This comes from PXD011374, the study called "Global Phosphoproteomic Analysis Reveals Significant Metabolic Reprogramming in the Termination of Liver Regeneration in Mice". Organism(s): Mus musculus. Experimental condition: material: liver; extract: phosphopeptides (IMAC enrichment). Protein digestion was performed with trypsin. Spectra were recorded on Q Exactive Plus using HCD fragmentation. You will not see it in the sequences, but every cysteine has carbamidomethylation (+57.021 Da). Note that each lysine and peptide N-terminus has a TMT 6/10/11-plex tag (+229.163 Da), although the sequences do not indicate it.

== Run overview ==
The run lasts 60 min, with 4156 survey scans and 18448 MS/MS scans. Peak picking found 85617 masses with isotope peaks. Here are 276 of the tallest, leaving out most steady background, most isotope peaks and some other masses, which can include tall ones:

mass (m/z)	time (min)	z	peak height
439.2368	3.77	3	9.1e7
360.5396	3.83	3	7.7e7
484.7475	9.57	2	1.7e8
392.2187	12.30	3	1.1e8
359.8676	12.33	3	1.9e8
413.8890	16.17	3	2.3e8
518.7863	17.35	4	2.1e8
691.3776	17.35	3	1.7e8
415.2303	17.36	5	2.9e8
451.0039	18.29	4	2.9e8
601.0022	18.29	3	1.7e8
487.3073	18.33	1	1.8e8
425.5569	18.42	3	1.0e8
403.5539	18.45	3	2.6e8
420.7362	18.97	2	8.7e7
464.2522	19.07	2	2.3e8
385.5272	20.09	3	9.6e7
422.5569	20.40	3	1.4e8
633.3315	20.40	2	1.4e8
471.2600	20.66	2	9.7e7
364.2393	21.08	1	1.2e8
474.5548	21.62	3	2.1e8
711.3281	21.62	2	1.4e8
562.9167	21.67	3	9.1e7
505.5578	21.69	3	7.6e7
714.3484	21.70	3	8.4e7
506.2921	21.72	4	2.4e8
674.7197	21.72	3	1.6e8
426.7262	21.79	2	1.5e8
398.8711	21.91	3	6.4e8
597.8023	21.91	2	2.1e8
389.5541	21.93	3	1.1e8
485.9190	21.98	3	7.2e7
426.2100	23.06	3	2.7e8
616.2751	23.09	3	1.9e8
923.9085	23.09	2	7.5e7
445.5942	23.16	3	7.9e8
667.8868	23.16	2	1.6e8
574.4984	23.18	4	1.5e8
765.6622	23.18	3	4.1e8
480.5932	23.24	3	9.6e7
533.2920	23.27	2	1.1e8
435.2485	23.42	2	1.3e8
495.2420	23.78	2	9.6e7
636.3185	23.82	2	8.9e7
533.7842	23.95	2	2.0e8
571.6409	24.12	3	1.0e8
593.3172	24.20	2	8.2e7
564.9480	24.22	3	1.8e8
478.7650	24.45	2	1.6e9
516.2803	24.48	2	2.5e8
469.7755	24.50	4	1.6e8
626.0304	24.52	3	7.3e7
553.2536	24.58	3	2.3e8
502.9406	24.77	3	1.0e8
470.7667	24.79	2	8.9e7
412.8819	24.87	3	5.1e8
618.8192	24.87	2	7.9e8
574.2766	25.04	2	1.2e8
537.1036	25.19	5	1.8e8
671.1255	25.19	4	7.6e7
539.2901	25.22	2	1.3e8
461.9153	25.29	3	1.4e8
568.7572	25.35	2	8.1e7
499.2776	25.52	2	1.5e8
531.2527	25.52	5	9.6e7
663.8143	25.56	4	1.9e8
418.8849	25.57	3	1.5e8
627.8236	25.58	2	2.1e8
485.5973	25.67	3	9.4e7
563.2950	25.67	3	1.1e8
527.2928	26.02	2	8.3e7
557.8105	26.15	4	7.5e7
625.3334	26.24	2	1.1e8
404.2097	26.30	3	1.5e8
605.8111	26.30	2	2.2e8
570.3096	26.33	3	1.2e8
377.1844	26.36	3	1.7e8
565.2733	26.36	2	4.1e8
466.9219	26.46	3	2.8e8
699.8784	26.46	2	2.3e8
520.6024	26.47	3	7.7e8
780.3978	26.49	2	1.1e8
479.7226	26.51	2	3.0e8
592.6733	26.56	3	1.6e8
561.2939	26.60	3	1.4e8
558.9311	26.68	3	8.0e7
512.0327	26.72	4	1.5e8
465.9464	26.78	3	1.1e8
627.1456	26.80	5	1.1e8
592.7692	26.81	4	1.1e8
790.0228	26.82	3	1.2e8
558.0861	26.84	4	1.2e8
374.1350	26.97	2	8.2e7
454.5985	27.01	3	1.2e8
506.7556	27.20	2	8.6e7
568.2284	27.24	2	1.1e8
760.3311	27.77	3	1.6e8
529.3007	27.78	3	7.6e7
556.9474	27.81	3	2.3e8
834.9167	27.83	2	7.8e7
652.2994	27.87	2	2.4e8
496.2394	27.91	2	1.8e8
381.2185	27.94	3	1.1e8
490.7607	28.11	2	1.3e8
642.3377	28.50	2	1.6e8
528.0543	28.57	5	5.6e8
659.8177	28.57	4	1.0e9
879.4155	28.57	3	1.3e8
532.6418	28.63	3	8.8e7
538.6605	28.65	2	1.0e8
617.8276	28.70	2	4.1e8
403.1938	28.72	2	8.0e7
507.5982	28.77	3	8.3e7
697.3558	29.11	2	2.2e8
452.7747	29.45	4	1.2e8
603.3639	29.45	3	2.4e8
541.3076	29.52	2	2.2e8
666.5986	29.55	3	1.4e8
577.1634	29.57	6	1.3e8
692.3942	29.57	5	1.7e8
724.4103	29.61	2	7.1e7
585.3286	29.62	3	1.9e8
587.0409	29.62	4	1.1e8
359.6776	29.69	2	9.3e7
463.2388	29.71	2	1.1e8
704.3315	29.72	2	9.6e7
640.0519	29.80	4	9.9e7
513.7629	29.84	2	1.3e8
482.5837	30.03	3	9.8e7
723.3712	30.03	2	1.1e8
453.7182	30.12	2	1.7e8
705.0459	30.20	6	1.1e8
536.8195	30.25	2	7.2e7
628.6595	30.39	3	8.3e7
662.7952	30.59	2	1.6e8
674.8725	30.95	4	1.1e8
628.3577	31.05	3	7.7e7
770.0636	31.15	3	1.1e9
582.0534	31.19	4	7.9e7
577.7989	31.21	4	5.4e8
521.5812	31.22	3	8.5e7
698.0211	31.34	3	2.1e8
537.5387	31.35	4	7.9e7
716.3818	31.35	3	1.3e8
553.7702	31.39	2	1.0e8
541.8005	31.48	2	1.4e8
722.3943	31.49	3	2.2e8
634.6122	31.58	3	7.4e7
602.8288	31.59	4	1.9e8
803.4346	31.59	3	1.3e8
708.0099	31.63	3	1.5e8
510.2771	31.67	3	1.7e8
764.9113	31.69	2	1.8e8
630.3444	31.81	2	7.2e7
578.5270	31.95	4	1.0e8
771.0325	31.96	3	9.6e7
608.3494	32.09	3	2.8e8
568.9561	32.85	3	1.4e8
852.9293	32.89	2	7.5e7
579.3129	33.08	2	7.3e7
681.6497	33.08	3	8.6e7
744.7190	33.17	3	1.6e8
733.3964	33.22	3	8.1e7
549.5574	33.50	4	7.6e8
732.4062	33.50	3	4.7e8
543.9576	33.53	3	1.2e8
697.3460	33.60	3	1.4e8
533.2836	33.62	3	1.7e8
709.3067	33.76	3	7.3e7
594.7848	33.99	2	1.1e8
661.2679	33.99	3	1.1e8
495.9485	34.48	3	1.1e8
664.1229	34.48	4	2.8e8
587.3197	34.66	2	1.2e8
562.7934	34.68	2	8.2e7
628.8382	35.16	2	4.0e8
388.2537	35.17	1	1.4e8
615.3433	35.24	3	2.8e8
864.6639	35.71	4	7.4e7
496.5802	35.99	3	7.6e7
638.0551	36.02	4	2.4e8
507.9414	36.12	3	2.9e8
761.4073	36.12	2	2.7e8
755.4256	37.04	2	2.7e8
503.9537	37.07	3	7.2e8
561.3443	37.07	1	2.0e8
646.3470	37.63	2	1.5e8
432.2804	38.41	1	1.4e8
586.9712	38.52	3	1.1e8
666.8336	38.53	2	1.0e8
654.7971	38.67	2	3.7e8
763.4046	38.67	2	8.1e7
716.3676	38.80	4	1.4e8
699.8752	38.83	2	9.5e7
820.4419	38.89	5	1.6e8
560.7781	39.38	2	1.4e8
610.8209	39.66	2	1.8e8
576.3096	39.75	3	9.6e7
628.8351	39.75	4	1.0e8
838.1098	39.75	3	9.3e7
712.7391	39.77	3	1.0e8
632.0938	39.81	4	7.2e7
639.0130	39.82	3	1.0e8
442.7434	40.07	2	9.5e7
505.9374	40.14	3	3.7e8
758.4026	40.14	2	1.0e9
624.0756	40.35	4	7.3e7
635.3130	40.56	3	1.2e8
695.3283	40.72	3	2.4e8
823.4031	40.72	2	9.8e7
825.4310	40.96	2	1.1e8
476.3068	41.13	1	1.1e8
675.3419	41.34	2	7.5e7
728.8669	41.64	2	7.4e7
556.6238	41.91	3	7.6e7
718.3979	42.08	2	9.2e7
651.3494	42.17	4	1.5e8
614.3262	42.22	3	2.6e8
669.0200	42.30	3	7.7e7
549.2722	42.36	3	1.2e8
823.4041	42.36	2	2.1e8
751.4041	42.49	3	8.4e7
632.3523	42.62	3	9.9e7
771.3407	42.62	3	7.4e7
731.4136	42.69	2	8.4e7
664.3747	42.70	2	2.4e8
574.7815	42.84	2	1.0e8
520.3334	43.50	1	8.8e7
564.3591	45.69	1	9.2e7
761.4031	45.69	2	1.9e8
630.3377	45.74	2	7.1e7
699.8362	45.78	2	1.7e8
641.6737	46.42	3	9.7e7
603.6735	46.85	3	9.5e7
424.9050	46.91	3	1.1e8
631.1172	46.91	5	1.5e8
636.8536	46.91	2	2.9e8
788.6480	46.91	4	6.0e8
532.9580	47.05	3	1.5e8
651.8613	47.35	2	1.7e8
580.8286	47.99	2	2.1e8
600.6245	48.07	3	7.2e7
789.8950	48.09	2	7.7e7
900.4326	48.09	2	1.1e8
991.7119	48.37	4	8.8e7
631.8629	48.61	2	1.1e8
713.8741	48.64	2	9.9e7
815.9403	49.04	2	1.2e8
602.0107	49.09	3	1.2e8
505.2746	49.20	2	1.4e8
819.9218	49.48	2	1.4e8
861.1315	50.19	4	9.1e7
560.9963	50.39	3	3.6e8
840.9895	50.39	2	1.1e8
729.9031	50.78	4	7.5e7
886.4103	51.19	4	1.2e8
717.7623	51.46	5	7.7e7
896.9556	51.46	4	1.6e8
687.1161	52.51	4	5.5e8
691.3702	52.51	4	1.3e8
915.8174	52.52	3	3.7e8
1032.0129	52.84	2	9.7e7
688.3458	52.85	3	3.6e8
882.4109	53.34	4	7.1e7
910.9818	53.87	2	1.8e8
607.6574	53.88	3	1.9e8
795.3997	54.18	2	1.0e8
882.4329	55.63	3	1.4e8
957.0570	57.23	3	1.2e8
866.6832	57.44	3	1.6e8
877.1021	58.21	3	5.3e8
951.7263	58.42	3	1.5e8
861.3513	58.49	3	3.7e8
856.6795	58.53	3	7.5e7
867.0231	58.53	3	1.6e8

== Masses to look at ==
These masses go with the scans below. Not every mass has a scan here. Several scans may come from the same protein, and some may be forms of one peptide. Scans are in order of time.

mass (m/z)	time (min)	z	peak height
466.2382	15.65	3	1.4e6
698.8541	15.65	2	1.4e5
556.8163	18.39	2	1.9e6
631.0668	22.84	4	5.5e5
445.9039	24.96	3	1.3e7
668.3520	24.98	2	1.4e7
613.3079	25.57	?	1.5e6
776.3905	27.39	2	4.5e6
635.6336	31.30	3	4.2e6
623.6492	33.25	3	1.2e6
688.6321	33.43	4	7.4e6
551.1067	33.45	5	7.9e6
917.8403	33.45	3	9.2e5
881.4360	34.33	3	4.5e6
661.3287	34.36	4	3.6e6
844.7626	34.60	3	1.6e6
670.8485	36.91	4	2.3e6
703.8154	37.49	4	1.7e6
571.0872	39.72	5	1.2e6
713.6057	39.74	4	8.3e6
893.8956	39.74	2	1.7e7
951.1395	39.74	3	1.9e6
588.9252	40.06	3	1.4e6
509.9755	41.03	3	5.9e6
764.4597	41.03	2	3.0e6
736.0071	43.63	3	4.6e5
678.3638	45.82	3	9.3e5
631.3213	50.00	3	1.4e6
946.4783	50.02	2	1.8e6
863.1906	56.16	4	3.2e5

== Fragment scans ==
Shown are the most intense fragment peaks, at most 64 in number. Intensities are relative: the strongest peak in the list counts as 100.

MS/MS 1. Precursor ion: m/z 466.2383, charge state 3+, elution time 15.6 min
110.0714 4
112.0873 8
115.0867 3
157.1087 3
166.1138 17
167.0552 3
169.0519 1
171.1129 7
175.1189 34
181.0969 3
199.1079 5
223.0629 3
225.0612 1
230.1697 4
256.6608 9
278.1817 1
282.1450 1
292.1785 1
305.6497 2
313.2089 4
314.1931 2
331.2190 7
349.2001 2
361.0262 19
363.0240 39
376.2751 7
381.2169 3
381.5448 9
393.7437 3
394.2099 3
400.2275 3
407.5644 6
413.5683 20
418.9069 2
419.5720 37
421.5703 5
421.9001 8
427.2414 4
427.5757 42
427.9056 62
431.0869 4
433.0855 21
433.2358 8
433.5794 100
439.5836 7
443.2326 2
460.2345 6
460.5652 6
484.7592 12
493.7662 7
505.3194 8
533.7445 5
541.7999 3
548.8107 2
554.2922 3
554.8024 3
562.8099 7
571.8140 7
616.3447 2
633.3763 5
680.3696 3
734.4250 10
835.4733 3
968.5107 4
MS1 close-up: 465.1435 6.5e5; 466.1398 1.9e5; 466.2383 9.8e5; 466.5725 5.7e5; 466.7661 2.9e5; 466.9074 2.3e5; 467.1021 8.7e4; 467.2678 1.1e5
Peak labels:
- y1 +R, 175.1189
- y2 +R, 331.2190
- y2²⁺, 166.1138
- y8²⁺, 394.2099
- b3²⁺ +RGS[Phospho], 305.6497
- b9²⁺, 533.7445
- y1-H2O, 157.1087
- y2-H2O, 313.2089
- y2-NH3, 314.1931
- b3-H3PO4²⁺, 256.6608
- b4-H3PO4²⁺, 292.1785
- b6-H3PO4²⁺, 349.2001
- b8-H3PO4²⁺, 427.2414
- b9-H3PO4, 968.5107
- b9-H3PO4²⁺, 484.7592
- b10-H3PO4²⁺, 562.8099
- p-H3PO4³⁺, 433.5794
- p-H2O³⁺, 460.2345
- p-NH3³⁺, 460.5652
- imm. R-NH3, 112.0873
- intact tag, 230.1697
Assignment: RGS[Phospho]AGGVGDRR - secure, 99%
Protein: Protein TMED8 (Tmed8, Q3UHI4)

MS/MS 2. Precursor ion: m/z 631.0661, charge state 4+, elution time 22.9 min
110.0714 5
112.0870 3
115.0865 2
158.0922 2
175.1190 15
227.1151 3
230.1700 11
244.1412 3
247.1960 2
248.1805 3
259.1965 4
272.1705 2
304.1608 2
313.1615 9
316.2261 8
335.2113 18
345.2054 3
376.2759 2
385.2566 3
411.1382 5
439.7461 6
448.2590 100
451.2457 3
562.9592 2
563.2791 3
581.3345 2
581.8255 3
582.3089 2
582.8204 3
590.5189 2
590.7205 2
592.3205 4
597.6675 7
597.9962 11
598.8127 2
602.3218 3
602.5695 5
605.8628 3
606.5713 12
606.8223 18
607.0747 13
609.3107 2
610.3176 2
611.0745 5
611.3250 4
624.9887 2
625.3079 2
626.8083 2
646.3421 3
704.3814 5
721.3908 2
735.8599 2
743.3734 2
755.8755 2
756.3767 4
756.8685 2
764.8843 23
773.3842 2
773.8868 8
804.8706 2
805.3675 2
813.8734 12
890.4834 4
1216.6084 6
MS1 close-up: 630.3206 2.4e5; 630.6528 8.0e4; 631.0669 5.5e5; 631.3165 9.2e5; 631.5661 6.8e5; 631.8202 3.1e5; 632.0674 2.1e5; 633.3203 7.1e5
Peak labels: no assignments
Assignment: no peptide assigned

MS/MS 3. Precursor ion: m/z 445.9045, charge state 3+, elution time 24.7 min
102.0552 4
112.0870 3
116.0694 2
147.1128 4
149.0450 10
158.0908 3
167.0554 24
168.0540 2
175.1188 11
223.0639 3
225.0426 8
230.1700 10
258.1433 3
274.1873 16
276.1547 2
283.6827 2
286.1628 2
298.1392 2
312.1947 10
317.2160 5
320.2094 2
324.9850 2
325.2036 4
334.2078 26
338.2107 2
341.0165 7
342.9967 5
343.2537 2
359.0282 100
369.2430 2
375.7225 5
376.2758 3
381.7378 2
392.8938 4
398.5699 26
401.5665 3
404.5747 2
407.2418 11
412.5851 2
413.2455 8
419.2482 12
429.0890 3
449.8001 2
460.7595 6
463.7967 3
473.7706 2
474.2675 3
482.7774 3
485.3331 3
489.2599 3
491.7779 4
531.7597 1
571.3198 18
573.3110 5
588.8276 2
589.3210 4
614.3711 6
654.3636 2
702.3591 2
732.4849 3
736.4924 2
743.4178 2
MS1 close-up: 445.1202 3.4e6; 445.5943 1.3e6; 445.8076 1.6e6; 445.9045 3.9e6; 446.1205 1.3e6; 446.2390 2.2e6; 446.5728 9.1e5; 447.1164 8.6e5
Peak labels:
- y1 +R, 175.1188
- y2 +V, 274.1873
- y4 +AE, 474.2675
- y5 +P, 571.3198
- y5²⁺, 286.1628
- b7²⁺, 531.7597
- y1-NH3, 158.0908
- b3-H2O²⁺, 283.6827
- b4-H3PO4²⁺, 334.2078
- b7-H3PO4²⁺, 482.7774
- p-H3PO4³⁺, 413.2455
- internal PAE, 298.1392
- imm. E, 102.0552
- imm. R-NH3, 112.0870
- intact tag, 230.1700
Assignment: RPTT[Phospho]PAEVR - favoured, 70%; else RPT[Phospho]TPAEVR - outside chance, 25%
The doubt is over which residue is modified.
Protein: SH2 domain-containing adapter protein B (Shb, Q6PD21)

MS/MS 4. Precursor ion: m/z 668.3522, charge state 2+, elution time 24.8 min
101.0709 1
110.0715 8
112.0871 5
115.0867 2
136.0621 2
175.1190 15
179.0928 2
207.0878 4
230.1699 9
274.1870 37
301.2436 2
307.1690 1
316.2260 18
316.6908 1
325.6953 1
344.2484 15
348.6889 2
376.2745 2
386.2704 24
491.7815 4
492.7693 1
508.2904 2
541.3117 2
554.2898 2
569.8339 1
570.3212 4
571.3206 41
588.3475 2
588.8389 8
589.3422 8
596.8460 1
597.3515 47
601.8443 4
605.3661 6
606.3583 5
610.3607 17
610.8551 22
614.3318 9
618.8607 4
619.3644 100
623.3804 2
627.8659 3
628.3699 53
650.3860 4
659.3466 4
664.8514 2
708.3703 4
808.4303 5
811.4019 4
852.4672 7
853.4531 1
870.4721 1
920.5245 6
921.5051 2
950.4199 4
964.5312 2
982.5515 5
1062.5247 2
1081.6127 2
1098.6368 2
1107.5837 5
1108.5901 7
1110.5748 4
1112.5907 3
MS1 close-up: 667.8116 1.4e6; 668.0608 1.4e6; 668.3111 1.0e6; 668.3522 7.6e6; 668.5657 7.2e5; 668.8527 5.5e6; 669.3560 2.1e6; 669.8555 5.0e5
Peak labels:
- y1 +R, 175.1190
- y2 +V, 274.1870
- y5 +PAE, 571.3206
- b1 +R, 386.2704
- b7, 1062.5247
- y5-NH3, 554.2898
- y8-H3PO4, 852.4672
- b7-H3PO4, 964.5312
- p-H3PO4²⁺, 619.3644
- p-H2O²⁺, 659.3466
- imm. R-NH3, 112.0871
- intact tag, 230.1699
Assignment: RPTT[Phospho]PAEVR - probable, 85%; else RPT[Phospho]TPAEVR - outside chance, 10%
The doubt is over which residue is modified.
Protein: SH2 domain-containing adapter protein B (Shb, Q6PD21)

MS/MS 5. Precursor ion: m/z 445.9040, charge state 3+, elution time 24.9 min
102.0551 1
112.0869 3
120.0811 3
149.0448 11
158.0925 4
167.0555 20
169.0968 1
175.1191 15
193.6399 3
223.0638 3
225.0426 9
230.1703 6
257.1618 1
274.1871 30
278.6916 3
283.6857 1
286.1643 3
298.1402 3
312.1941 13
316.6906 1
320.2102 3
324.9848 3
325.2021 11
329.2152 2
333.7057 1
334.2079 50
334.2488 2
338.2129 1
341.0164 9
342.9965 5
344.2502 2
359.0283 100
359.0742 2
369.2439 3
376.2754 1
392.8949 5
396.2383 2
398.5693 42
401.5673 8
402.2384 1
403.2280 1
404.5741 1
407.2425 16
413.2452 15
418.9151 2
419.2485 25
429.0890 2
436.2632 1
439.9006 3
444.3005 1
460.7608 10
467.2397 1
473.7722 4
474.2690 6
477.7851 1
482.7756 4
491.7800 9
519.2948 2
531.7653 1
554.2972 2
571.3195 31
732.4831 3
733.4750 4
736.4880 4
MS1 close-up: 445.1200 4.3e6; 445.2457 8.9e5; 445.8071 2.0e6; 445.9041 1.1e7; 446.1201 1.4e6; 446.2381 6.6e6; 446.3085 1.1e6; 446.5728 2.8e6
Same neutral mass as scan 4, in a different charge state and at about the same time. Recurring here: that scan's y1, y2 and y5.
Peak labels:
- y1 +R, 175.1191
- y2 +V, 274.1871
- y3 +E, 403.2280
- y4 +A, 474.2690
- y5 +P, 571.3195
- y5²⁺, 286.1643
- b1²⁺ +R, 193.6399
- b6²⁺, 467.2397
- b7²⁺ +E, 531.7653
- y1-NH3, 158.0925
- y2-NH3, 257.1618
- y5-NH3, 554.2972
- b3-H2O²⁺, 283.6857
- b4-H3PO4²⁺, 334.2079
- b7-H3PO4²⁺, 482.7756
- p-H3PO4³⁺, 413.2452
- p-H2O³⁺, 439.9006
- internal PAE, 298.1402
- imm. E, 102.0551
- imm. R-NH3, 112.0869
- intact tag, 230.1703
Assignment: RPTT[Phospho]PAEVR - uncertain, 55%; else RPT[Phospho]TPAEVR - uncertain, 40%
The doubt is over which residue is modified.
Protein: SH2 domain-containing adapter protein B (Shb, Q6PD21)

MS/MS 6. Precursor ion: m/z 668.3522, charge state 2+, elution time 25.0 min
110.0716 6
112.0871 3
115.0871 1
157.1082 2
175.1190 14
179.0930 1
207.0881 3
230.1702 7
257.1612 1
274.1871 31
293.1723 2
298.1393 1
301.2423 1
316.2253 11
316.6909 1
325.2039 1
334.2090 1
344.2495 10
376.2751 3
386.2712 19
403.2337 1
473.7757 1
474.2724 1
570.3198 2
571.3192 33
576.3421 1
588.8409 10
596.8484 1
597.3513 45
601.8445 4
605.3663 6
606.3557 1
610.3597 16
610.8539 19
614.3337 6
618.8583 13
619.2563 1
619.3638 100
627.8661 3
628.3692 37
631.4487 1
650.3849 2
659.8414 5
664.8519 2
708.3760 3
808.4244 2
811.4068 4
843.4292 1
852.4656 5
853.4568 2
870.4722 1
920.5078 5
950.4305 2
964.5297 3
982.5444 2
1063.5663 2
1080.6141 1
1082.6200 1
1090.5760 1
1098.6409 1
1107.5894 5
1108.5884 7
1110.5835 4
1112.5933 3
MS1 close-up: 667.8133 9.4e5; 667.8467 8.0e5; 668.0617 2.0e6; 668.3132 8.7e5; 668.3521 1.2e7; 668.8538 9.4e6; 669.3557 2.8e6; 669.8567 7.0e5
Same precursor as scan 4 and at about the same time. The peaks in common include that scan's b1, y1, y2 and y5.
Peak labels:
- y1 +R, 175.1190
- y2 +V, 274.1871
- y3 +E, 403.2337
- y5 +PA, 571.3192
- y8 +PTT[Phospho], 950.4305
- b1 +R, 386.2712
- y1-H2O, 157.1082
- y2-NH3, 257.1612
- b4-H3PO4²⁺, 334.2090
- p-H3PO4²⁺, 619.3638
- p-NH3²⁺, 659.8414
- internal PAE, 298.1393
- imm. R-NH3, 112.0871
- intact tag, 230.1702
Assignment: RPTT[Phospho]PAEVR - probable, 85%; else RPT[Phospho]TPAEVR - outside chance, 15%
The doubt is over which residue is modified.
Protein: SH2 domain-containing adapter protein B (Shb, Q6PD21)

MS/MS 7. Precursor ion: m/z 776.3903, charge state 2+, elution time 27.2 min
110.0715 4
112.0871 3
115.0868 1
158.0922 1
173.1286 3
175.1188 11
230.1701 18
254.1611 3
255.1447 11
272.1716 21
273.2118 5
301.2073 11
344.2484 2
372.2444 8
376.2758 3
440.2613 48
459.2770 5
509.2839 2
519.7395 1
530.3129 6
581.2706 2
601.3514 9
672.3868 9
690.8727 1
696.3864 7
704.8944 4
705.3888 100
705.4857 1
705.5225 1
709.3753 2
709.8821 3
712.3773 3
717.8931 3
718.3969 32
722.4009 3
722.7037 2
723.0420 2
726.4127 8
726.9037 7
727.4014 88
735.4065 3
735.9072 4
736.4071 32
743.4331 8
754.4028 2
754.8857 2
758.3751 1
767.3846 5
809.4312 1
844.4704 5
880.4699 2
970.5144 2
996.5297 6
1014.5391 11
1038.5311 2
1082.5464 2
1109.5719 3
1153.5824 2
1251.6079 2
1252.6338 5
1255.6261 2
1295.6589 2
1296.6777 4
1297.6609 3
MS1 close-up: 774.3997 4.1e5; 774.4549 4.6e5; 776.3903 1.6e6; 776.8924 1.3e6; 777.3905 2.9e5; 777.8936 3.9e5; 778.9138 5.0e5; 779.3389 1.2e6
Peak labels:
- y1 +R, 175.1188
- y2 +P, 272.1716
- y4 +PA, 440.2613
- b1 +A, 301.2073
- b2 +A, 372.2444
- b3 +S, 459.2770
- b4 +A, 530.3129
- b5 +A, 601.3514
- b6 +A, 672.3868
- b8 +AT, 844.4704
- y1-NH3, 158.0922
- y2-H2O, 254.1611
- y2-NH3, 255.1447
- y5-H3PO4, 509.2839
- b10-H3PO4, 1014.5391
- a1, 273.2118
- a2, 344.2484
- p-H3PO4²⁺, 727.4014
- p-H2O²⁺, 767.3846
- imm. R-NH3, 112.0871
- intact tag, 230.1701
Assignment: AASAAAATTS[Phospho]PAPR - favoured, 80%; else AASAAAATT[Phospho]SPAPR - outside chance, 15%
The doubt is over which residue is modified.
Protein: Zinc finger protein 652 (Znf652, Q5DU09)

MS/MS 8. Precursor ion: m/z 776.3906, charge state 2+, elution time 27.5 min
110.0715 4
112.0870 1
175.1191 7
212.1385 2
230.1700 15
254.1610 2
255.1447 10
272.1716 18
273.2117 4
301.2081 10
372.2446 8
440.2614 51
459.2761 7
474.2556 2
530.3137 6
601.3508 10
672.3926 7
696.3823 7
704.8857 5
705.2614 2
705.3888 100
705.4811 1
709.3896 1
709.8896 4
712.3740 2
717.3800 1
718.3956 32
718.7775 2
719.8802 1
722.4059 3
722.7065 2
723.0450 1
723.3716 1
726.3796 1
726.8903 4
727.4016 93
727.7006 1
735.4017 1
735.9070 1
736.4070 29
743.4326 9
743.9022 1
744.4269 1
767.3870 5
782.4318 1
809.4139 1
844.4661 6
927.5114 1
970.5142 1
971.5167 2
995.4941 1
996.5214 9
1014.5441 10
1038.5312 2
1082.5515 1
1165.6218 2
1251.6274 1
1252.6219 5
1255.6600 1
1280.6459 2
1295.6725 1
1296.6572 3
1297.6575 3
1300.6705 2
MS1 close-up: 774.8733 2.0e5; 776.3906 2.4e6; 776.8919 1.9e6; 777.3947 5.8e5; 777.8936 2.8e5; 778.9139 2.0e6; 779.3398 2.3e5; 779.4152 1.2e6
Peak labels:
- y1 +R, 175.1191
- y2 +P, 272.1716
- y4 +PA, 440.2614
- b1 +A, 301.2081
- b2 +A, 372.2446
- b3 +S, 459.2761
- b4 +A, 530.3137
- b5 +A, 601.3508
- b6 +A, 672.3926
- b7 +A, 743.4326
- b8 +T, 844.4661
- y2-H2O, 254.1610
- y2-NH3, 255.1447
- y12-H3PO4, 1082.5515
- b9-H3PO4, 927.5114
- b10-H3PO4, 1014.5441
- a1, 273.2117
- p-H3PO4²⁺, 727.4016
- p-H2O²⁺, 767.3870
- imm. R-NH3, 112.0870
- intact tag, 230.1700
Assignment: AASAAAATT[Phospho]SPAPR - uncertain, 50%; else AASAAAATTS[Phospho]PAPR - outside chance, 35%; else AASAAAAT[Phospho]TSPAPR - outside chance, 10%
The doubt is over which residue is modified.
Protein: Zinc finger protein 652 (Znf652, Q5DU09)

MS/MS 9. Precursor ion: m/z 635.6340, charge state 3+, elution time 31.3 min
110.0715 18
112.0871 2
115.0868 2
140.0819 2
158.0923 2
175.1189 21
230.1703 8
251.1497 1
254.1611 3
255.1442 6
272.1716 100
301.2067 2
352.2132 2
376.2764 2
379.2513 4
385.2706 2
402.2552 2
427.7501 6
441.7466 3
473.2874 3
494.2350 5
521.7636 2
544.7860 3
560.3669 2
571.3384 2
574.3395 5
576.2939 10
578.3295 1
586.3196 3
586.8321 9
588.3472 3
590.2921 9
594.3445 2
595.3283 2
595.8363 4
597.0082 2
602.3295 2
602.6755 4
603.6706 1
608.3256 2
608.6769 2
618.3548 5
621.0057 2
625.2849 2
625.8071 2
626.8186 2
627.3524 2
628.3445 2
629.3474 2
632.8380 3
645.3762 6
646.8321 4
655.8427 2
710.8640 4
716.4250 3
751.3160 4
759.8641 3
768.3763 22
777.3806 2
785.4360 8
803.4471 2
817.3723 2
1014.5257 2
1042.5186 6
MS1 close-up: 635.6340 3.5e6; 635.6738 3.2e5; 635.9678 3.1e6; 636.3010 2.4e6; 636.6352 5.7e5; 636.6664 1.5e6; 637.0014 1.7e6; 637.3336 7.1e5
Peak labels:
- y1 +R, 175.1189
- y2 +P, 272.1716
- y5 +LQD, 628.3445
- b1 +A, 301.2067
- b2 +T, 402.2552
- b3 +A, 473.2874
- b4 +T, 574.3395
- b5 +A, 645.3762
- b13²⁺, 817.3723
- y1-NH3, 158.0923
- y2-H2O, 254.1611
- y2-NH3, 255.1442
- b7-H3PO4, 785.4360
- b9-H3PO4, 1042.5186
- b10-H3PO4²⁺, 590.2921
- b11-H3PO4²⁺, 646.8321
- b12-H3PO4²⁺, 710.8640
- b13-H3PO4²⁺, 768.3763
- internal HL, 251.1497
- internal HLQD, 494.2350
- internal PCHLQD, 751.3160
- imm. H, 110.0715
- imm. R-NH3, 112.0871
- intact tag, 230.1703
Assignment: ATATAAS[Phospho]PCHLQDPR - secure, 99%
Protein: Putative Polycomb group protein ASXL2 (Asxl2, Q8BZ32)

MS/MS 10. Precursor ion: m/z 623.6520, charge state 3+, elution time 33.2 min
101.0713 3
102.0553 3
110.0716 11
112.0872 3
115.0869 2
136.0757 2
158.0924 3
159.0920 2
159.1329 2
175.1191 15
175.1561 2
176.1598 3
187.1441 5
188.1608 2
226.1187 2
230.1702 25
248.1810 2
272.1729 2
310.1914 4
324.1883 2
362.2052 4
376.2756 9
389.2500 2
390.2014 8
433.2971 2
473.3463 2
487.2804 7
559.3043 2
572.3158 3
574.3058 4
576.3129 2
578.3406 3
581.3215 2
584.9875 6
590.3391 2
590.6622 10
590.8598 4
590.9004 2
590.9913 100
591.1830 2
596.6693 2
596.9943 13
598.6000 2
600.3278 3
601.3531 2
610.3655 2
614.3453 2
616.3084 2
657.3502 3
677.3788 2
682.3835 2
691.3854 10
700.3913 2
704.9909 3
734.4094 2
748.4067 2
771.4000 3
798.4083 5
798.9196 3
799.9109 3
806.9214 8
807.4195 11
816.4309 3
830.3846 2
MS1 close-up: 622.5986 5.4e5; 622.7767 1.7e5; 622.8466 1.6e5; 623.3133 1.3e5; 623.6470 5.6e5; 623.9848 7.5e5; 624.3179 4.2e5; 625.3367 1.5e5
Peak labels:
- y1 +R, 175.1191
- y3 +LT, 389.2500
- b1 +C, 390.2014
- b4²⁺ +PEK, 487.2804
- b6²⁺ +PE, 600.3278
- b7²⁺ +N, 657.3502
- y1-NH3, 158.0924
- y5-H3PO4, 572.3158
- y7-H3PO4, 798.4083
- y8-H3PO4²⁺, 578.3406
- y10-H3PO4²⁺, 691.3854
- b9-H3PO4²⁺, 748.4067
- b10-H3PO4²⁺, 798.9196
- a1, 362.2052
- p-H3PO4³⁺, 590.9913
- imm. E, 102.0553
- imm. R-NH3, 112.0872
- intact tag, 230.1702
Assignment: CPEKPENS[Phospho]LTR - probable, 95%
Protein: Type II inositol 1,4,5-trisphosphate 5-phosphatase (Inpp5b, Q8K337)

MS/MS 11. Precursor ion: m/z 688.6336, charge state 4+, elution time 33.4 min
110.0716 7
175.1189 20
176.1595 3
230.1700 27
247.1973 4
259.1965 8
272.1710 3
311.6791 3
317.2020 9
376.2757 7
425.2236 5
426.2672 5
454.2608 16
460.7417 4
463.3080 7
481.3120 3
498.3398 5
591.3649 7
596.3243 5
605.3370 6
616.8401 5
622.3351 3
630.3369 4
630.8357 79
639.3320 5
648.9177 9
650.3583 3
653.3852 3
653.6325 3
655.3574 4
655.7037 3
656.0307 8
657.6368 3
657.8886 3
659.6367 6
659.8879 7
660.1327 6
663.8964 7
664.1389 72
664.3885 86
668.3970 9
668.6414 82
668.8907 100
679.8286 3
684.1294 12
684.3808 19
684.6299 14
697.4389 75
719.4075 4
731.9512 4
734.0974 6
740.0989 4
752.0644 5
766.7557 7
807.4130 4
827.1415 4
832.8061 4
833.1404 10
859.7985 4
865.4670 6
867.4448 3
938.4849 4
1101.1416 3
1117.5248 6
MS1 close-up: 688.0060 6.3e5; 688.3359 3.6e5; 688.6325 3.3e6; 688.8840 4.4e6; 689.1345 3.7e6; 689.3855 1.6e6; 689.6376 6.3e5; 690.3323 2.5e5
Peak labels:
- y1 +R, 175.1189
- y4 +PLL, 498.3398
- y10²⁺, 648.9177
- y11²⁺ +P, 697.4389
- y20³⁺, 766.7557
- b1 +S, 317.2020
- b2 +H, 454.2608
- b4²⁺ +PA, 311.6791
- b7 +SAS, 867.4448
- b8 +A, 938.4849
- b10²⁺ +PR, 596.3243
- b11²⁺ +S[Phospho], 679.8286
- b18³⁺, 752.0644
- b21³⁺ +PLL, 859.7985
- y4-NH3, 481.3120
- y12-H3PO4²⁺, 731.9512
- b7-H2O²⁺, 425.2236
- b8-H2O²⁺, 460.7417
- b11-H3PO4²⁺, 630.8357
- a2, 426.2672
- p-H3PO4⁴⁺, 664.1389
- p-H2O⁴⁺, 684.1294
- p-NH3⁴⁺, 684.3808
- imm. H, 110.0716
- intact tag, 230.1700
- p-H3PO4⁴⁺ M+1, 664.3885
- p-NH3⁴⁺ M+1, 684.6299
Assignment: SHPASASAPRS[Phospho]PPAATTKPLLR - probable, 90%
Protein: Membrane progesterone receptor epsilon (Paqr9, Q6TCG2)

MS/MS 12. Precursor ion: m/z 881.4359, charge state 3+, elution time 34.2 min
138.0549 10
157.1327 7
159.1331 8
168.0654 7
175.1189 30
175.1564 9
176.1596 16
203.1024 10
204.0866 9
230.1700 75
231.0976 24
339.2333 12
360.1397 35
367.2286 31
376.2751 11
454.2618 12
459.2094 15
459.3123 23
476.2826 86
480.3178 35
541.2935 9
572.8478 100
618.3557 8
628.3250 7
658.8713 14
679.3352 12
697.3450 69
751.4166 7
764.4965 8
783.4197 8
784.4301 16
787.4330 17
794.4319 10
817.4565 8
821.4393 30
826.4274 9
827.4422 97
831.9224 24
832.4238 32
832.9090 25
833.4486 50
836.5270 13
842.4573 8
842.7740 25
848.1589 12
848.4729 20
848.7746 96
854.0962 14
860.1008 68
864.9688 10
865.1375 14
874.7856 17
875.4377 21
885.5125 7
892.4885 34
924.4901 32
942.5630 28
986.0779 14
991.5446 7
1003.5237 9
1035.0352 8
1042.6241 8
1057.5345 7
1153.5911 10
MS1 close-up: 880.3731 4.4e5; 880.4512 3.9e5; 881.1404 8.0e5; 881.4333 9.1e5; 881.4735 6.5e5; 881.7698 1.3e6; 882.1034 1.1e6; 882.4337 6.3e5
Peak labels:
- y1 +R, 175.1189
- y4 +LST, 476.2826
- y7 +PVD, 787.4330
- y8²⁺ +K, 572.8478
- y13²⁺, 826.4274
- y15²⁺ +PV, 924.4901
- b1 +H, 367.2286
- b2 +S, 454.2618
- b3 +S, 541.2935
- b4 +S, 628.3250
- y13-CH4SO²⁺, 794.4319
- y15-CH4SO²⁺, 892.4885
- b5-H3PO4, 697.3450
- a1, 339.2333
- p-H3PO4³⁺, 848.7746
- p-CH4SO³⁺, 860.1008
- p-H2O³⁺, 875.4377
- intact tag, 230.1700
Assignment: HSSSS[Phospho]PVSGTM[Oxidation]DKPVDLSTR - secure, 98%
Protein: E3 SUMO-protein ligase RanBP2 (Ranbp2, Q9ERU9)

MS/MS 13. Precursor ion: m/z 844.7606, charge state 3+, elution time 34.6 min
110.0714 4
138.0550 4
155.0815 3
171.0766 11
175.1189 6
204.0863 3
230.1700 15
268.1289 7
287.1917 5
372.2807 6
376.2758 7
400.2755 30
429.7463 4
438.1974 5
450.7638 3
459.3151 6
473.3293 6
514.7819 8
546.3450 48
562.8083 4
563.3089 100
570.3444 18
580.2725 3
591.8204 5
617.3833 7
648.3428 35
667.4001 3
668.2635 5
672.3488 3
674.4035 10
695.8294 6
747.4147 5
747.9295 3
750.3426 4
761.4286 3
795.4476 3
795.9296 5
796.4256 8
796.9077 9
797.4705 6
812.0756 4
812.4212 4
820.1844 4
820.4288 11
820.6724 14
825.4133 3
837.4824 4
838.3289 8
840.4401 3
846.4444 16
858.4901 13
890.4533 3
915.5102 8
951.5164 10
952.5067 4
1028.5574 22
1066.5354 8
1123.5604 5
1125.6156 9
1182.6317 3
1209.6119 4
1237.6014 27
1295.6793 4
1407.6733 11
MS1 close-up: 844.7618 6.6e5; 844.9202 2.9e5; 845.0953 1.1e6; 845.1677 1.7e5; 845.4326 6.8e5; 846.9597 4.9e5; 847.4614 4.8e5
Peak labels:
- y1 +K, 376.2758
- y6, 1028.5574
- y6²⁺, 514.7819
- y7 +P, 1125.6156
- y7²⁺, 563.3089
- y8 +G, 1182.6317
- y8²⁺, 591.8204
- y9 +I, 1295.6793
- y9²⁺, 648.3428
- y12²⁺ +AIC, 820.4288
- b9, 1237.6014
- b11 +IG, 1407.6733
Assignment: M[Oxidation]DSSNLAICIGPNMLT[Phospho]LK - favoured, 80%; else something else - outside chance, 20%
Protein: T-cell activation Rho GTPase-activating protein (Tagap, B2RWW0), if the peptide is right

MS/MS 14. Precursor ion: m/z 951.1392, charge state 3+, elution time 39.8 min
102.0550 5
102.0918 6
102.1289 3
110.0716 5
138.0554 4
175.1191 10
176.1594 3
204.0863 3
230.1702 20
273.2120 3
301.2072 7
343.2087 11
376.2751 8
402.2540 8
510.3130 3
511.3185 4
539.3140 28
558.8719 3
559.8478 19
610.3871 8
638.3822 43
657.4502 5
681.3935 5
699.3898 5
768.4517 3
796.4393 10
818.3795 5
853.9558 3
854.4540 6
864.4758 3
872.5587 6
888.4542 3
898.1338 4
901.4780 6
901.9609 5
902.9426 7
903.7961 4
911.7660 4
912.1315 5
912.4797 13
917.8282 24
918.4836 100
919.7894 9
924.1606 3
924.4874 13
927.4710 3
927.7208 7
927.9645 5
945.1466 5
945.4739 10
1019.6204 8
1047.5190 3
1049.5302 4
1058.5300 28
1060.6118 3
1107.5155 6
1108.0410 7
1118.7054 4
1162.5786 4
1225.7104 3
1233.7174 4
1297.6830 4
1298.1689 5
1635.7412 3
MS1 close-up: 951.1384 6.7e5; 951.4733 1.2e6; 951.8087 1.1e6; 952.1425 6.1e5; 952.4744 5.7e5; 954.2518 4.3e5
Peak labels:
- y1 +R, 175.1191
- y3 +PA, 343.2087
- y6 +TAK, 872.5587
- y7 +F, 1019.6204
- y7²⁺, 510.3130
- y8²⁺ +V, 559.8478
- y9 +D, 1233.7174
- y10²⁺ +Q, 681.3935
- y12²⁺ +TE, 796.4393
- y13²⁺ +D, 853.9558
- y17²⁺, 1107.5155
- b1 +A, 301.2072
- b2 +T, 402.2540
- b3 +H, 539.3140
- b4 +V, 638.3822
- b6 +PE, 864.4758
- y14-H3PO4²⁺, 888.4542
- y17-H3PO4²⁺, 1058.5300
- b9-H3PO4, 1162.5786
- b13-H3PO4, 1635.7412
- b13-H3PO4²⁺, 818.3795
- a1, 273.2120
- a3, 511.3185
- a4, 610.3871
- p-H3PO4³⁺, 918.4836
- imm. E, 102.0550
- imm. H, 110.0716
- intact tag, 230.1702
Assignment: ATHVPENS[Phospho]DTEQDVFTAKPAR - secure, 98%
Protein: Zinc finger protein 106 (Znf106, O88466)

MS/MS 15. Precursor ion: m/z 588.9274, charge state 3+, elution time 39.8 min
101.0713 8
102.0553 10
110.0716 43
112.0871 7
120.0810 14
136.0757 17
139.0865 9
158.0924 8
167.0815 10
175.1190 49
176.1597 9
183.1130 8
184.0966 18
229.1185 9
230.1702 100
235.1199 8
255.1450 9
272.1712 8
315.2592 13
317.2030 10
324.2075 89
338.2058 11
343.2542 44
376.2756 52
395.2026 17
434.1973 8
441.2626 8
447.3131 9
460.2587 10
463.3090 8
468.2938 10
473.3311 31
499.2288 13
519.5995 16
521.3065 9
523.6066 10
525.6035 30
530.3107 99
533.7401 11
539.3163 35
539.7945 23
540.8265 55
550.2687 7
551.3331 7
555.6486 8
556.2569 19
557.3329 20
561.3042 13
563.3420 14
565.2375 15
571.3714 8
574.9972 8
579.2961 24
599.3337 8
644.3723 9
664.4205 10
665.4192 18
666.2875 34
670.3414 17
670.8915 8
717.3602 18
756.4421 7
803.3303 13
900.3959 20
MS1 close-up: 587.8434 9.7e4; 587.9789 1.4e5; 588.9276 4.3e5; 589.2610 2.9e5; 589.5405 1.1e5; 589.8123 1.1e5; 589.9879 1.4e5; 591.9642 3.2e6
Peak labels:
- y1 +R, 175.1190
- y4 +GSD, 434.1973
- y5 +M, 565.2375
- y6 +T, 666.2875
- y8 +PH, 900.3959
- y9²⁺ +P, 499.2288
- b1 +I, 343.2542
- y1-NH3, 158.0924
- y10-H3PO4²⁺, 533.7401
- a1, 315.2592
- imm. H, 110.0716
- imm. R-NH3, 112.0871
- intact tag, 230.1702
Assignment: IPCS[Phospho]PPHTMGSDR selected as M+1 - secure, 99%
Protein: 3',5'-cyclic-AMP phosphodiesterase 4C (Pde4c, Q3UEI1)

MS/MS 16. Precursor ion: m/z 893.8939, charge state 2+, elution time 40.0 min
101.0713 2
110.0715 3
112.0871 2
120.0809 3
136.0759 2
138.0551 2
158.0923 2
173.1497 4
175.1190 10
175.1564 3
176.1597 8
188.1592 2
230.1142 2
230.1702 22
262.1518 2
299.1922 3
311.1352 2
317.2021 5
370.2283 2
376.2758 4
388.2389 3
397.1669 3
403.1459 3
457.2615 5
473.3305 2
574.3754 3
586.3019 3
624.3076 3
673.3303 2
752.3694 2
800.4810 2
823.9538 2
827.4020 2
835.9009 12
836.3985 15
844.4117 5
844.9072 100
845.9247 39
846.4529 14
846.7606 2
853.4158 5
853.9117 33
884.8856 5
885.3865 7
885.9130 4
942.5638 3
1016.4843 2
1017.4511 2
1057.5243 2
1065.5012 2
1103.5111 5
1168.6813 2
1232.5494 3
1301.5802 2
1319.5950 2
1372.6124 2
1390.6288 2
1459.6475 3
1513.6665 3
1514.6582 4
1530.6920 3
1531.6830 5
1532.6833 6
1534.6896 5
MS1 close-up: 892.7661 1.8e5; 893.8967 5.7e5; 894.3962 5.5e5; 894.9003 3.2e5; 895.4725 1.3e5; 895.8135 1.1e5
Peak labels:
- y1 +R, 175.1190
- y2 +S, 262.1518
- y5 +SFQ, 624.3076
- y6 +Q, 752.3694
- y7 +T, 853.4158
- y8 +Y, 1016.4843
- y9 +S, 1103.5111
- y10 +E, 1232.5494
- b1 +S, 317.2021
- b2 +A, 388.2389
- y1-NH3, 158.0923
- y11-H3PO4, 1301.5802
- y12-H3PO4, 1372.6124
- b2-H2O, 370.2283
- b3-H3PO4, 457.2615
- b4-H3PO4, 586.3019
- b5-H3PO4, 673.3303
- b6-H3PO4, 836.3985
- b8-H3PO4, 1065.5012
- p-H3PO4²⁺, 844.9072
- p-H2O²⁺, 884.8856
- p-NH3²⁺, 885.3865
- internal TQ, 230.1142
- imm. Q, 101.0713
- imm. R-NH3, 112.0871
- imm. F, 120.0809
- imm. Y, 136.0759
- intact tag, 230.1702
Assignment: SAS[Phospho]ESYTQSFQSR - uncertain, 55%; else S[Phospho]ASESYTQSFQSR - uncertain, 40%
The doubt is over which residue is modified.
Protein: Phosphatidylinositol 4-kinase type 2-alpha (Pi4k2a, Q2TBE6)

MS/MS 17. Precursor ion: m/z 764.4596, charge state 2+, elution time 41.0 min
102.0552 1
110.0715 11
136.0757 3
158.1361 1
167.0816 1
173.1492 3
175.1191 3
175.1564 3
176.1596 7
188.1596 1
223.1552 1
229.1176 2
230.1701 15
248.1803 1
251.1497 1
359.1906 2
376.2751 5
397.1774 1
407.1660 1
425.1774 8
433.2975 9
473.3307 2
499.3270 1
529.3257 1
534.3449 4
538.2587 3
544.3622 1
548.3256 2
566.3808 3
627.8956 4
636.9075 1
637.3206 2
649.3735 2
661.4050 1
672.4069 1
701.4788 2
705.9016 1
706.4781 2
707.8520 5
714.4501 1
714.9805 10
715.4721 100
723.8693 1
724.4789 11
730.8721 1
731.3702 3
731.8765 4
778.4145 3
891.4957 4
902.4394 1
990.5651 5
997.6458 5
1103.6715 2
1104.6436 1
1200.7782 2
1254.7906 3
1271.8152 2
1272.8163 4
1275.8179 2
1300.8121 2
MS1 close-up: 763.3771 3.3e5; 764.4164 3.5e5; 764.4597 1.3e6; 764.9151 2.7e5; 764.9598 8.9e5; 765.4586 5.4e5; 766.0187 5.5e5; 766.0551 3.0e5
Peak labels:
- y1 +K, 376.2751
- y2 +G, 433.2975
- y3 +D, 548.3256
- y4 +L, 661.4050
- y6²⁺ +IK, 566.3808
- b5-H3PO4, 997.6458
- b5-H3PO4²⁺, 499.3270
- p-H3PO4²⁺, 715.4721
- internal LD, 229.1176
- intact tag, 230.1701
Assignment: S[Phospho]IKLDGK - secure, 98%
Protein: Ras GTPase-activating-like protein IQGAP2 (Iqgap2, Q3UQ44)

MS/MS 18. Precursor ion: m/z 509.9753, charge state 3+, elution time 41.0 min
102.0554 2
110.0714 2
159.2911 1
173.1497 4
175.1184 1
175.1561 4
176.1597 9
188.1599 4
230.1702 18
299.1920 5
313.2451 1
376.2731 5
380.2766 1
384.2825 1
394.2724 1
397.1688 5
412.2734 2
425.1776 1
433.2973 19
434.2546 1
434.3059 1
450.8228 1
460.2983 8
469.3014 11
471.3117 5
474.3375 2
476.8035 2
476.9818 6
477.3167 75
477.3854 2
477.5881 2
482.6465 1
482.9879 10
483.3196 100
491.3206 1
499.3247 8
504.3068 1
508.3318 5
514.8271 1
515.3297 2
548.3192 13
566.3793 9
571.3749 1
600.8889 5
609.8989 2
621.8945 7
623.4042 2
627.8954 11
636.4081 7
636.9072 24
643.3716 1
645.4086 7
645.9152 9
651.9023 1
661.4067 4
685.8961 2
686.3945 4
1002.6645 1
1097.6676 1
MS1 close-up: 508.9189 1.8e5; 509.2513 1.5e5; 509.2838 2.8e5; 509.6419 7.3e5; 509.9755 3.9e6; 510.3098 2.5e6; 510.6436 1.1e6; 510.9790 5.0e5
Same neutral mass as scan 17, at another charge and at about the same time. The peaks in common include that scan's y1, y2, y3, y4 and y6²⁺.
Peak labels:
- y1 +K, 376.2731
- y2 +G, 433.2973
- y3 +D, 548.3192
- y4 +L, 661.4067
- y6²⁺ +IK, 566.3793
- b1 +S[Phospho], 397.1688
- b3²⁺ +IK, 434.2546
- b2-H3PO4, 412.2734
- b5-H3PO4²⁺, 499.3247
- p-H3PO4³⁺, 477.3167
- p-NH3³⁺, 504.3068
- intact tag, 230.1702
Assignment: S[Phospho]IKLDGK - secure, 99%
Protein: Ras GTPase-activating-like protein IQGAP2 (Iqgap2, Q3UQ44)

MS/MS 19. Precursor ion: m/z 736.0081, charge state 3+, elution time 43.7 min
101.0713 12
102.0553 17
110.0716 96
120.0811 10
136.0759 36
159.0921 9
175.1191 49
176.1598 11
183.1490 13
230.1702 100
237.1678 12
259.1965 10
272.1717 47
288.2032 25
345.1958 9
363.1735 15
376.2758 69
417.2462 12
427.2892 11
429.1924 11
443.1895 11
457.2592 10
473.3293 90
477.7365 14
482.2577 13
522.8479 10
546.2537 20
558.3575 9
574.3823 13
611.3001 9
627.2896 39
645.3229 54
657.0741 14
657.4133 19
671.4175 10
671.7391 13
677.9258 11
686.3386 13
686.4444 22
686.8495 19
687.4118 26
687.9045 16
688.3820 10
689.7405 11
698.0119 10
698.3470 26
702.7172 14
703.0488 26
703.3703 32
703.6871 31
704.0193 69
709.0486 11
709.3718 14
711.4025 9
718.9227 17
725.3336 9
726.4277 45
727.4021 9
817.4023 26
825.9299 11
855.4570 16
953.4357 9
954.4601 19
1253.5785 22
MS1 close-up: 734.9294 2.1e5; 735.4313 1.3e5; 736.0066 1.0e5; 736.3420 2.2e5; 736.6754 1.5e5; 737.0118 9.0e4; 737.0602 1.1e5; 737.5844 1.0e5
Peak labels:
- y1 +R, 175.1191
- y2 +L, 288.2032
- y3 +E, 417.2462
- y7, 817.4023
- y8 +H, 954.4601
- y8²⁺, 477.7365
- y11 +PSN[Deamidated], 1253.5785
- y11²⁺, 627.2896
- b6, 953.4357
- b3-H3PO4, 546.2537
- b4-H3PO4, 645.3229
- b6-H3PO4, 855.4570
- imm. E, 102.0553
- imm. H, 110.0716
- intact tag, 230.1702
Assignment: S[Phospho]CSVPLPSN[Deamidated]HGEVDELR - probable, 90%
Protein: Patatin-like phospholipase domain-containing protein 7 (Pnpla7, A2AJ88)

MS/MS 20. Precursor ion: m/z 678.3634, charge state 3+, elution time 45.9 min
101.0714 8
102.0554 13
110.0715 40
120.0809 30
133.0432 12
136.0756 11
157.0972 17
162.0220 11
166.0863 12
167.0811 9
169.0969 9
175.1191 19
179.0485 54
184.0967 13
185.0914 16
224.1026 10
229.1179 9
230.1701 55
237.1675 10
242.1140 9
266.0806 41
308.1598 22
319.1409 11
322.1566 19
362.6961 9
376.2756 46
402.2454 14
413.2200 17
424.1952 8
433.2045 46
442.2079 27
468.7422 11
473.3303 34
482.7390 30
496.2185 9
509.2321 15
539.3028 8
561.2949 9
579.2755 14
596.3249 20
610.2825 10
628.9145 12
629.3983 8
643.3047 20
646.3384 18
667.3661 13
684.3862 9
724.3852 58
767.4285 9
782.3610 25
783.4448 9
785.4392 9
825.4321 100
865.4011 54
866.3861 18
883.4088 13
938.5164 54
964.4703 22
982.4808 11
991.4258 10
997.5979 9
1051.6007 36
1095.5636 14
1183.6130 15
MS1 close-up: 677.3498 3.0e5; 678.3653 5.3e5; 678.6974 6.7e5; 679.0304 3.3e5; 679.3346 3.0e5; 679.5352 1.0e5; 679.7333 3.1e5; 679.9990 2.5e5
Peak labels:
- y1 +R, 175.1191
- y4 +GIG, 402.2454
- y5 +H, 539.3028
- y6 +G, 596.3249
- y7 +A, 667.3661
- y8 +G, 724.3852
- y8²⁺, 362.6961
- y9 +T, 825.4321
- y9²⁺, 413.2200
- y10 +I, 938.5164
- y11 +L, 1051.6007
- b5, 782.3610
- b6 +T, 883.4088
- b7 +V, 982.4808
- b8 +L, 1095.5636
- b3-H2O, 579.2755
- b5-H3PO4, 684.3862
- b6-H3PO4, 785.4392
- b6-H2O, 865.4011
- b6-NH3, 866.3861
- b7-H2O, 964.4703
- b14-H3PO4²⁺, 767.4285
- imm. Q, 101.0714
- imm. H, 110.0715
- intact tag, 230.1701
Assignment: S[Phospho]VTGQTVLITGAGHGIGR - probable, 85%; else SVT[Phospho]GQTVLITGAGHGIGR - outside chance, 15%
The doubt is over which residue is modified.
Protein: 17-beta-hydroxysteroid dehydrogenase 13 (Hsd17b13, Q8VCR2)

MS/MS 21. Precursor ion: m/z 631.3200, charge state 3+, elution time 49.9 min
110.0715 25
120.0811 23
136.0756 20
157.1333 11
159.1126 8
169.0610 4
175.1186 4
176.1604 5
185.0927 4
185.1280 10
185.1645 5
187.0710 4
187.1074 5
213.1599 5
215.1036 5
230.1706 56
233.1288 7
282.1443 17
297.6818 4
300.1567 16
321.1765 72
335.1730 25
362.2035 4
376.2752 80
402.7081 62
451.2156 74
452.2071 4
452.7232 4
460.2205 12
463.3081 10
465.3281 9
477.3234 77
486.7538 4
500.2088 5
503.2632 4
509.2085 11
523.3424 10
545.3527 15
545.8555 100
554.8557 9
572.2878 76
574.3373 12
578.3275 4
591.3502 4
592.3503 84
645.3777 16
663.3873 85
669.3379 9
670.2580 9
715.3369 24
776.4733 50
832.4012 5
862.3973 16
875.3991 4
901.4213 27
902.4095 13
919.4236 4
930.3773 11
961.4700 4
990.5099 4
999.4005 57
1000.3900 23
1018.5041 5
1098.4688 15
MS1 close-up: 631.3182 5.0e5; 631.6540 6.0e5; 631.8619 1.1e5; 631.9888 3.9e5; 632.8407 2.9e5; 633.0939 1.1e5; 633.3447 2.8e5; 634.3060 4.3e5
Peak labels:
- y1 +K, 376.2752
- y2 +T, 477.3234
- y3 +D, 592.3503
- y4 +A, 663.3873
- y5 +L, 776.4733
- b3 +ESG, 503.2632
- b4 +S[Phospho], 670.2580
- b6 +PY, 930.3773
- y3-H2O, 574.3373
- y4-H2O, 645.3777
- y11-NH3²⁺, 715.3369
- b4-H3PO4, 572.2878
- b5-H3PO4, 669.3379
- b6-H3PO4, 832.4012
- b7-H3PO4, 919.4236
- b7-H2O, 999.4005
- b8-H3PO4, 1018.5041
- b8-H2O, 1098.4688
- internal LA-CO, 157.1333
- internal SV-CO, 159.1126
- internal LA, 185.1280
- internal VL-CO, 185.1645
- internal AD, 187.0710
- internal SV, 187.1074
- internal VL, 213.1599
- internal LAD, 300.1567
- imm. Y, 136.0756
- intact tag, 230.1706
Assignment: ESGS[Phospho]PYSVLADTK - secure, 98%
Protein: Zinc finger protein 652 (Znf652, Q5DU09)

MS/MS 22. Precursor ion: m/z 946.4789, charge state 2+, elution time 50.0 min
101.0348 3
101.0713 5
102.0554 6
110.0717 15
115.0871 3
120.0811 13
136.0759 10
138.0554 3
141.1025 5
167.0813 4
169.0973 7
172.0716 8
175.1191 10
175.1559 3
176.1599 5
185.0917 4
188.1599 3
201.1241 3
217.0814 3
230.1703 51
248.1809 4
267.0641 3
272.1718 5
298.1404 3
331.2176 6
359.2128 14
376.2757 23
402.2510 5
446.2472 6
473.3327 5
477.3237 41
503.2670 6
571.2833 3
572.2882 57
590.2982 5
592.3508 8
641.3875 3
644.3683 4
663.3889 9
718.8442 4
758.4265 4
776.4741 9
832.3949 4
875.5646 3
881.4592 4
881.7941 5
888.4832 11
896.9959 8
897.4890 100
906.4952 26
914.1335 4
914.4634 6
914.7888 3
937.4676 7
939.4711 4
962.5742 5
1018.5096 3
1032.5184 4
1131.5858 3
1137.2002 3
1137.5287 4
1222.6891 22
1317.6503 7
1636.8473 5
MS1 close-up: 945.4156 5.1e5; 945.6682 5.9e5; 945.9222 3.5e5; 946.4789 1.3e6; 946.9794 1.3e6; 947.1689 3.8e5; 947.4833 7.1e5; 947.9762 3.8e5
Same neutral mass as scan 21, in a different charge state and at about the same time. Recurring here: scan 21's b3, y1, y2, y3, y4 and y5.
Peak labels:
- y1 +K, 376.2757
- y2 +T, 477.3237
- y3 +D, 592.3508
- y4 +A, 663.3889
- y5 +L, 776.4741
- y7 +SV, 962.5742
- y9 +PY, 1222.6891
- b1 +E, 359.2128
- b2 +S, 446.2472
- b3 +G, 503.2670
- b4-H3PO4, 572.2882
- b8-H3PO4, 1018.5096
- b9-H3PO4, 1131.5858
- b11-H3PO4, 1317.6503
- a1, 331.2176
- p-H3PO4²⁺, 897.4890
- p-H2O²⁺, 937.4676
- internal DT, 217.0814
- imm. E, 102.0554
- imm. Y, 136.0759
- intact tag, 230.1703
Assignment: ESGS[Phospho]PYSVLADTK - secure, 99%
Protein: Zinc finger protein 652 (Znf652, Q5DU09)

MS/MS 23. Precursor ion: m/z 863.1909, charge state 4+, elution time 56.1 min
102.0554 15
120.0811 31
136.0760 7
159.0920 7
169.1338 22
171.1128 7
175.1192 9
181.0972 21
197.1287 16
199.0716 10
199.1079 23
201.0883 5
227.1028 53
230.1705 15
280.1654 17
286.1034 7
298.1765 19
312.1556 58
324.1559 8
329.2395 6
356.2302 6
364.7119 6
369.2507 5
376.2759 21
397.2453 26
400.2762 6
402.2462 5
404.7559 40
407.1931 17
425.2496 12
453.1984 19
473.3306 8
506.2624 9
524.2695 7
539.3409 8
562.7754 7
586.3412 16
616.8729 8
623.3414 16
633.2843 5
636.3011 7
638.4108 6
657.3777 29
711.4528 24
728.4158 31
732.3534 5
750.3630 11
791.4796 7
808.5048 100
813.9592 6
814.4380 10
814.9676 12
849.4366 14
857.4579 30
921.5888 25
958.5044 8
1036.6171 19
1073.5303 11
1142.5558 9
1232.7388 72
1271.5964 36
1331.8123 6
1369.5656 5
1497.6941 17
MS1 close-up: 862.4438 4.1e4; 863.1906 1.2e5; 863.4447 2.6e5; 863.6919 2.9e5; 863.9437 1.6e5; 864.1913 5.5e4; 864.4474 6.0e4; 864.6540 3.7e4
Peak labels:
- y1 +R, 175.1192
- y3 +VQ, 402.2462
- y6 +PLV, 711.4528
- y6²⁺, 356.2302
- y7 +P, 808.5048
- y7²⁺, 404.7559
- y8 +L, 921.5888
- y9 +D, 1036.6171
- y11 +PV, 1232.7388
- y11²⁺, 616.8729
- y12 +V, 1331.8123
- b1 +V, 329.2395
- b2 +A, 400.2762
- b4 +GE, 586.3412
- b5 +A, 657.3777
- b6 +A, 728.4158
- b7 +E, 857.4579
- b8 +T, 958.5044
- b9 +D, 1073.5303
- b11 +S[Phospho]E, 1369.5656
- y7-NH3, 791.4796
- b10-H3PO4, 1142.5558
- b11-H3PO4, 1271.5964
- b13-H3PO4, 1497.6941
- internal VP-CO, 169.1338
- internal PT-CO, 171.1128
- internal PT-H2O, 181.0972
- internal VP, 197.1287
- internal PT, 199.1079
- internal EA, 201.0883
- internal EP, 227.1028
- internal PTV-H2O, 280.1654
- internal PTV, 298.1765
- internal PVD, 312.1556
- internal PEP, 324.1559
- internal PTVV, 397.2453
- internal EPEP, 453.1984
- internal PEPTV, 524.2695
- internal PEPTVV, 623.3414
- imm. E, 102.0554
- intact tag, 230.1705
Assignment: VAGEAAETDS[Phospho]EPEPEPTVVPVDLPPLVVQR - secure, 98%
Protein: Biogenesis of lysosome-related organelles complex 1 subunit 3 (Bloc1s3, Q5U5M8)

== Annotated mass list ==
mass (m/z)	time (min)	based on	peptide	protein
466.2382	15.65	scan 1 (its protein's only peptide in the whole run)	RGS[Phospho]AGGVGDRR	Tmed8 (rests on one peptide)
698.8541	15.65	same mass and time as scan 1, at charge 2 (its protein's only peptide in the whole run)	RGS[Phospho]AGGVGDRR	Tmed8 (rests on one peptide)
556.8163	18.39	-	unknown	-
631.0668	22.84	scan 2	unknown	-
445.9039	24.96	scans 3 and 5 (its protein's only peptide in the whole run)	RPTT[Phospho]PAEVR (site uncertain)	Shb (rests on one peptide)
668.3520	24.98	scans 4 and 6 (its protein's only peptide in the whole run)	RPTT[Phospho]PAEVR (site uncertain)	Shb (rests on one peptide)
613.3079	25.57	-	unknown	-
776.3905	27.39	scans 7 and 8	AASAAAATTS[Phospho]PAPR (site uncertain)	Znf652
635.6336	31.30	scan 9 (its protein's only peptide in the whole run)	ATATAAS[Phospho]PCHLQDPR	Asxl2 (rests on one peptide)
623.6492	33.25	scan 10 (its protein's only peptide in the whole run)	CPEKPENS[Phospho]LTR	Inpp5b (rests on one peptide)
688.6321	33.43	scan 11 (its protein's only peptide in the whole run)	SHPASASAPRS[Phospho]PPAATTKPLLR	Paqr9 (rests on one peptide)
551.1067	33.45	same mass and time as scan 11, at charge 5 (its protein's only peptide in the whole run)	SHPASASAPRS[Phospho]PPAATTKPLLR	Paqr9 (rests on one peptide)
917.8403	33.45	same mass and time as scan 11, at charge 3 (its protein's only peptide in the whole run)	SHPASASAPRS[Phospho]PPAATTKPLLR	Paqr9 (rests on one peptide)
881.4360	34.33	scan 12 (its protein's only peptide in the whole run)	HSSSS[Phospho]PVSGTM[Oxidation]DKPVDLSTR	Ranbp2 (rests on one peptide)
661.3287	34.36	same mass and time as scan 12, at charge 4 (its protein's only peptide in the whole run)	HSSSS[Phospho]PVSGTM[Oxidation]DKPVDLSTR	Ranbp2 (rests on one peptide)
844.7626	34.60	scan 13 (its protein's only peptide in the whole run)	M[Oxidation]DSSNLAICIGPNMLT[Phospho]LK (uncertain)	Tagap, if the peptide is right (rests on one peptide)
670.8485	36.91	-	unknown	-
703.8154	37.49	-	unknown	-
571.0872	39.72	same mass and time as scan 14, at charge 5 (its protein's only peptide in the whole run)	ATHVPENS[Phospho]DTEQDVFTAKPAR	Znf106 (rests on one peptide)
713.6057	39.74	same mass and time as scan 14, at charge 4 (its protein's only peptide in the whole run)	ATHVPENS[Phospho]DTEQDVFTAKPAR	Znf106 (rests on one peptide)
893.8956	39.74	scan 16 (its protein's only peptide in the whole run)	SAS[Phospho]ESYTQSFQSR (site uncertain)	Pi4k2a (rests on one peptide)
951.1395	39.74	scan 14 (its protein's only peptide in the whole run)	ATHVPENS[Phospho]DTEQDVFTAKPAR	Znf106 (rests on one peptide)
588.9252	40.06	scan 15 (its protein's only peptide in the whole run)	IPCS[Phospho]PPHTMGSDR selected as M+1	Pde4c (rests on one peptide)
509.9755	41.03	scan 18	S[Phospho]IKLDGK	Iqgap2
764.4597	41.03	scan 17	S[Phospho]IKLDGK	Iqgap2
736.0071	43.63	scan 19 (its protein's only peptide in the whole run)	S[Phospho]CSVPLPSN[Deamidated]HGEVDELR	Pnpla7 (rests on one peptide)
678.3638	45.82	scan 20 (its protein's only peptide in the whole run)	S[Phospho]VTGQTVLITGAGHGIGR (site uncertain)	Hsd17b13 (rests on one peptide)
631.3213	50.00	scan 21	ESGS[Phospho]PYSVLADTK	Znf652
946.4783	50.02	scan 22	ESGS[Phospho]PYSVLADTK	Znf652
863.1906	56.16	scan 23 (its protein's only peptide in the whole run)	VAGEAAETDS[Phospho]EPEPEPTVVPVDLPPLVVQR	Bloc1s3 (rests on one peptide)

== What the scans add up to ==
- Scans 7, 8, 21 and 22: 2 peptides of Zinc finger protein 652 (Znf652, Q5DU09). These scans cover residues 54-66 and 194-207 of its 608 residues.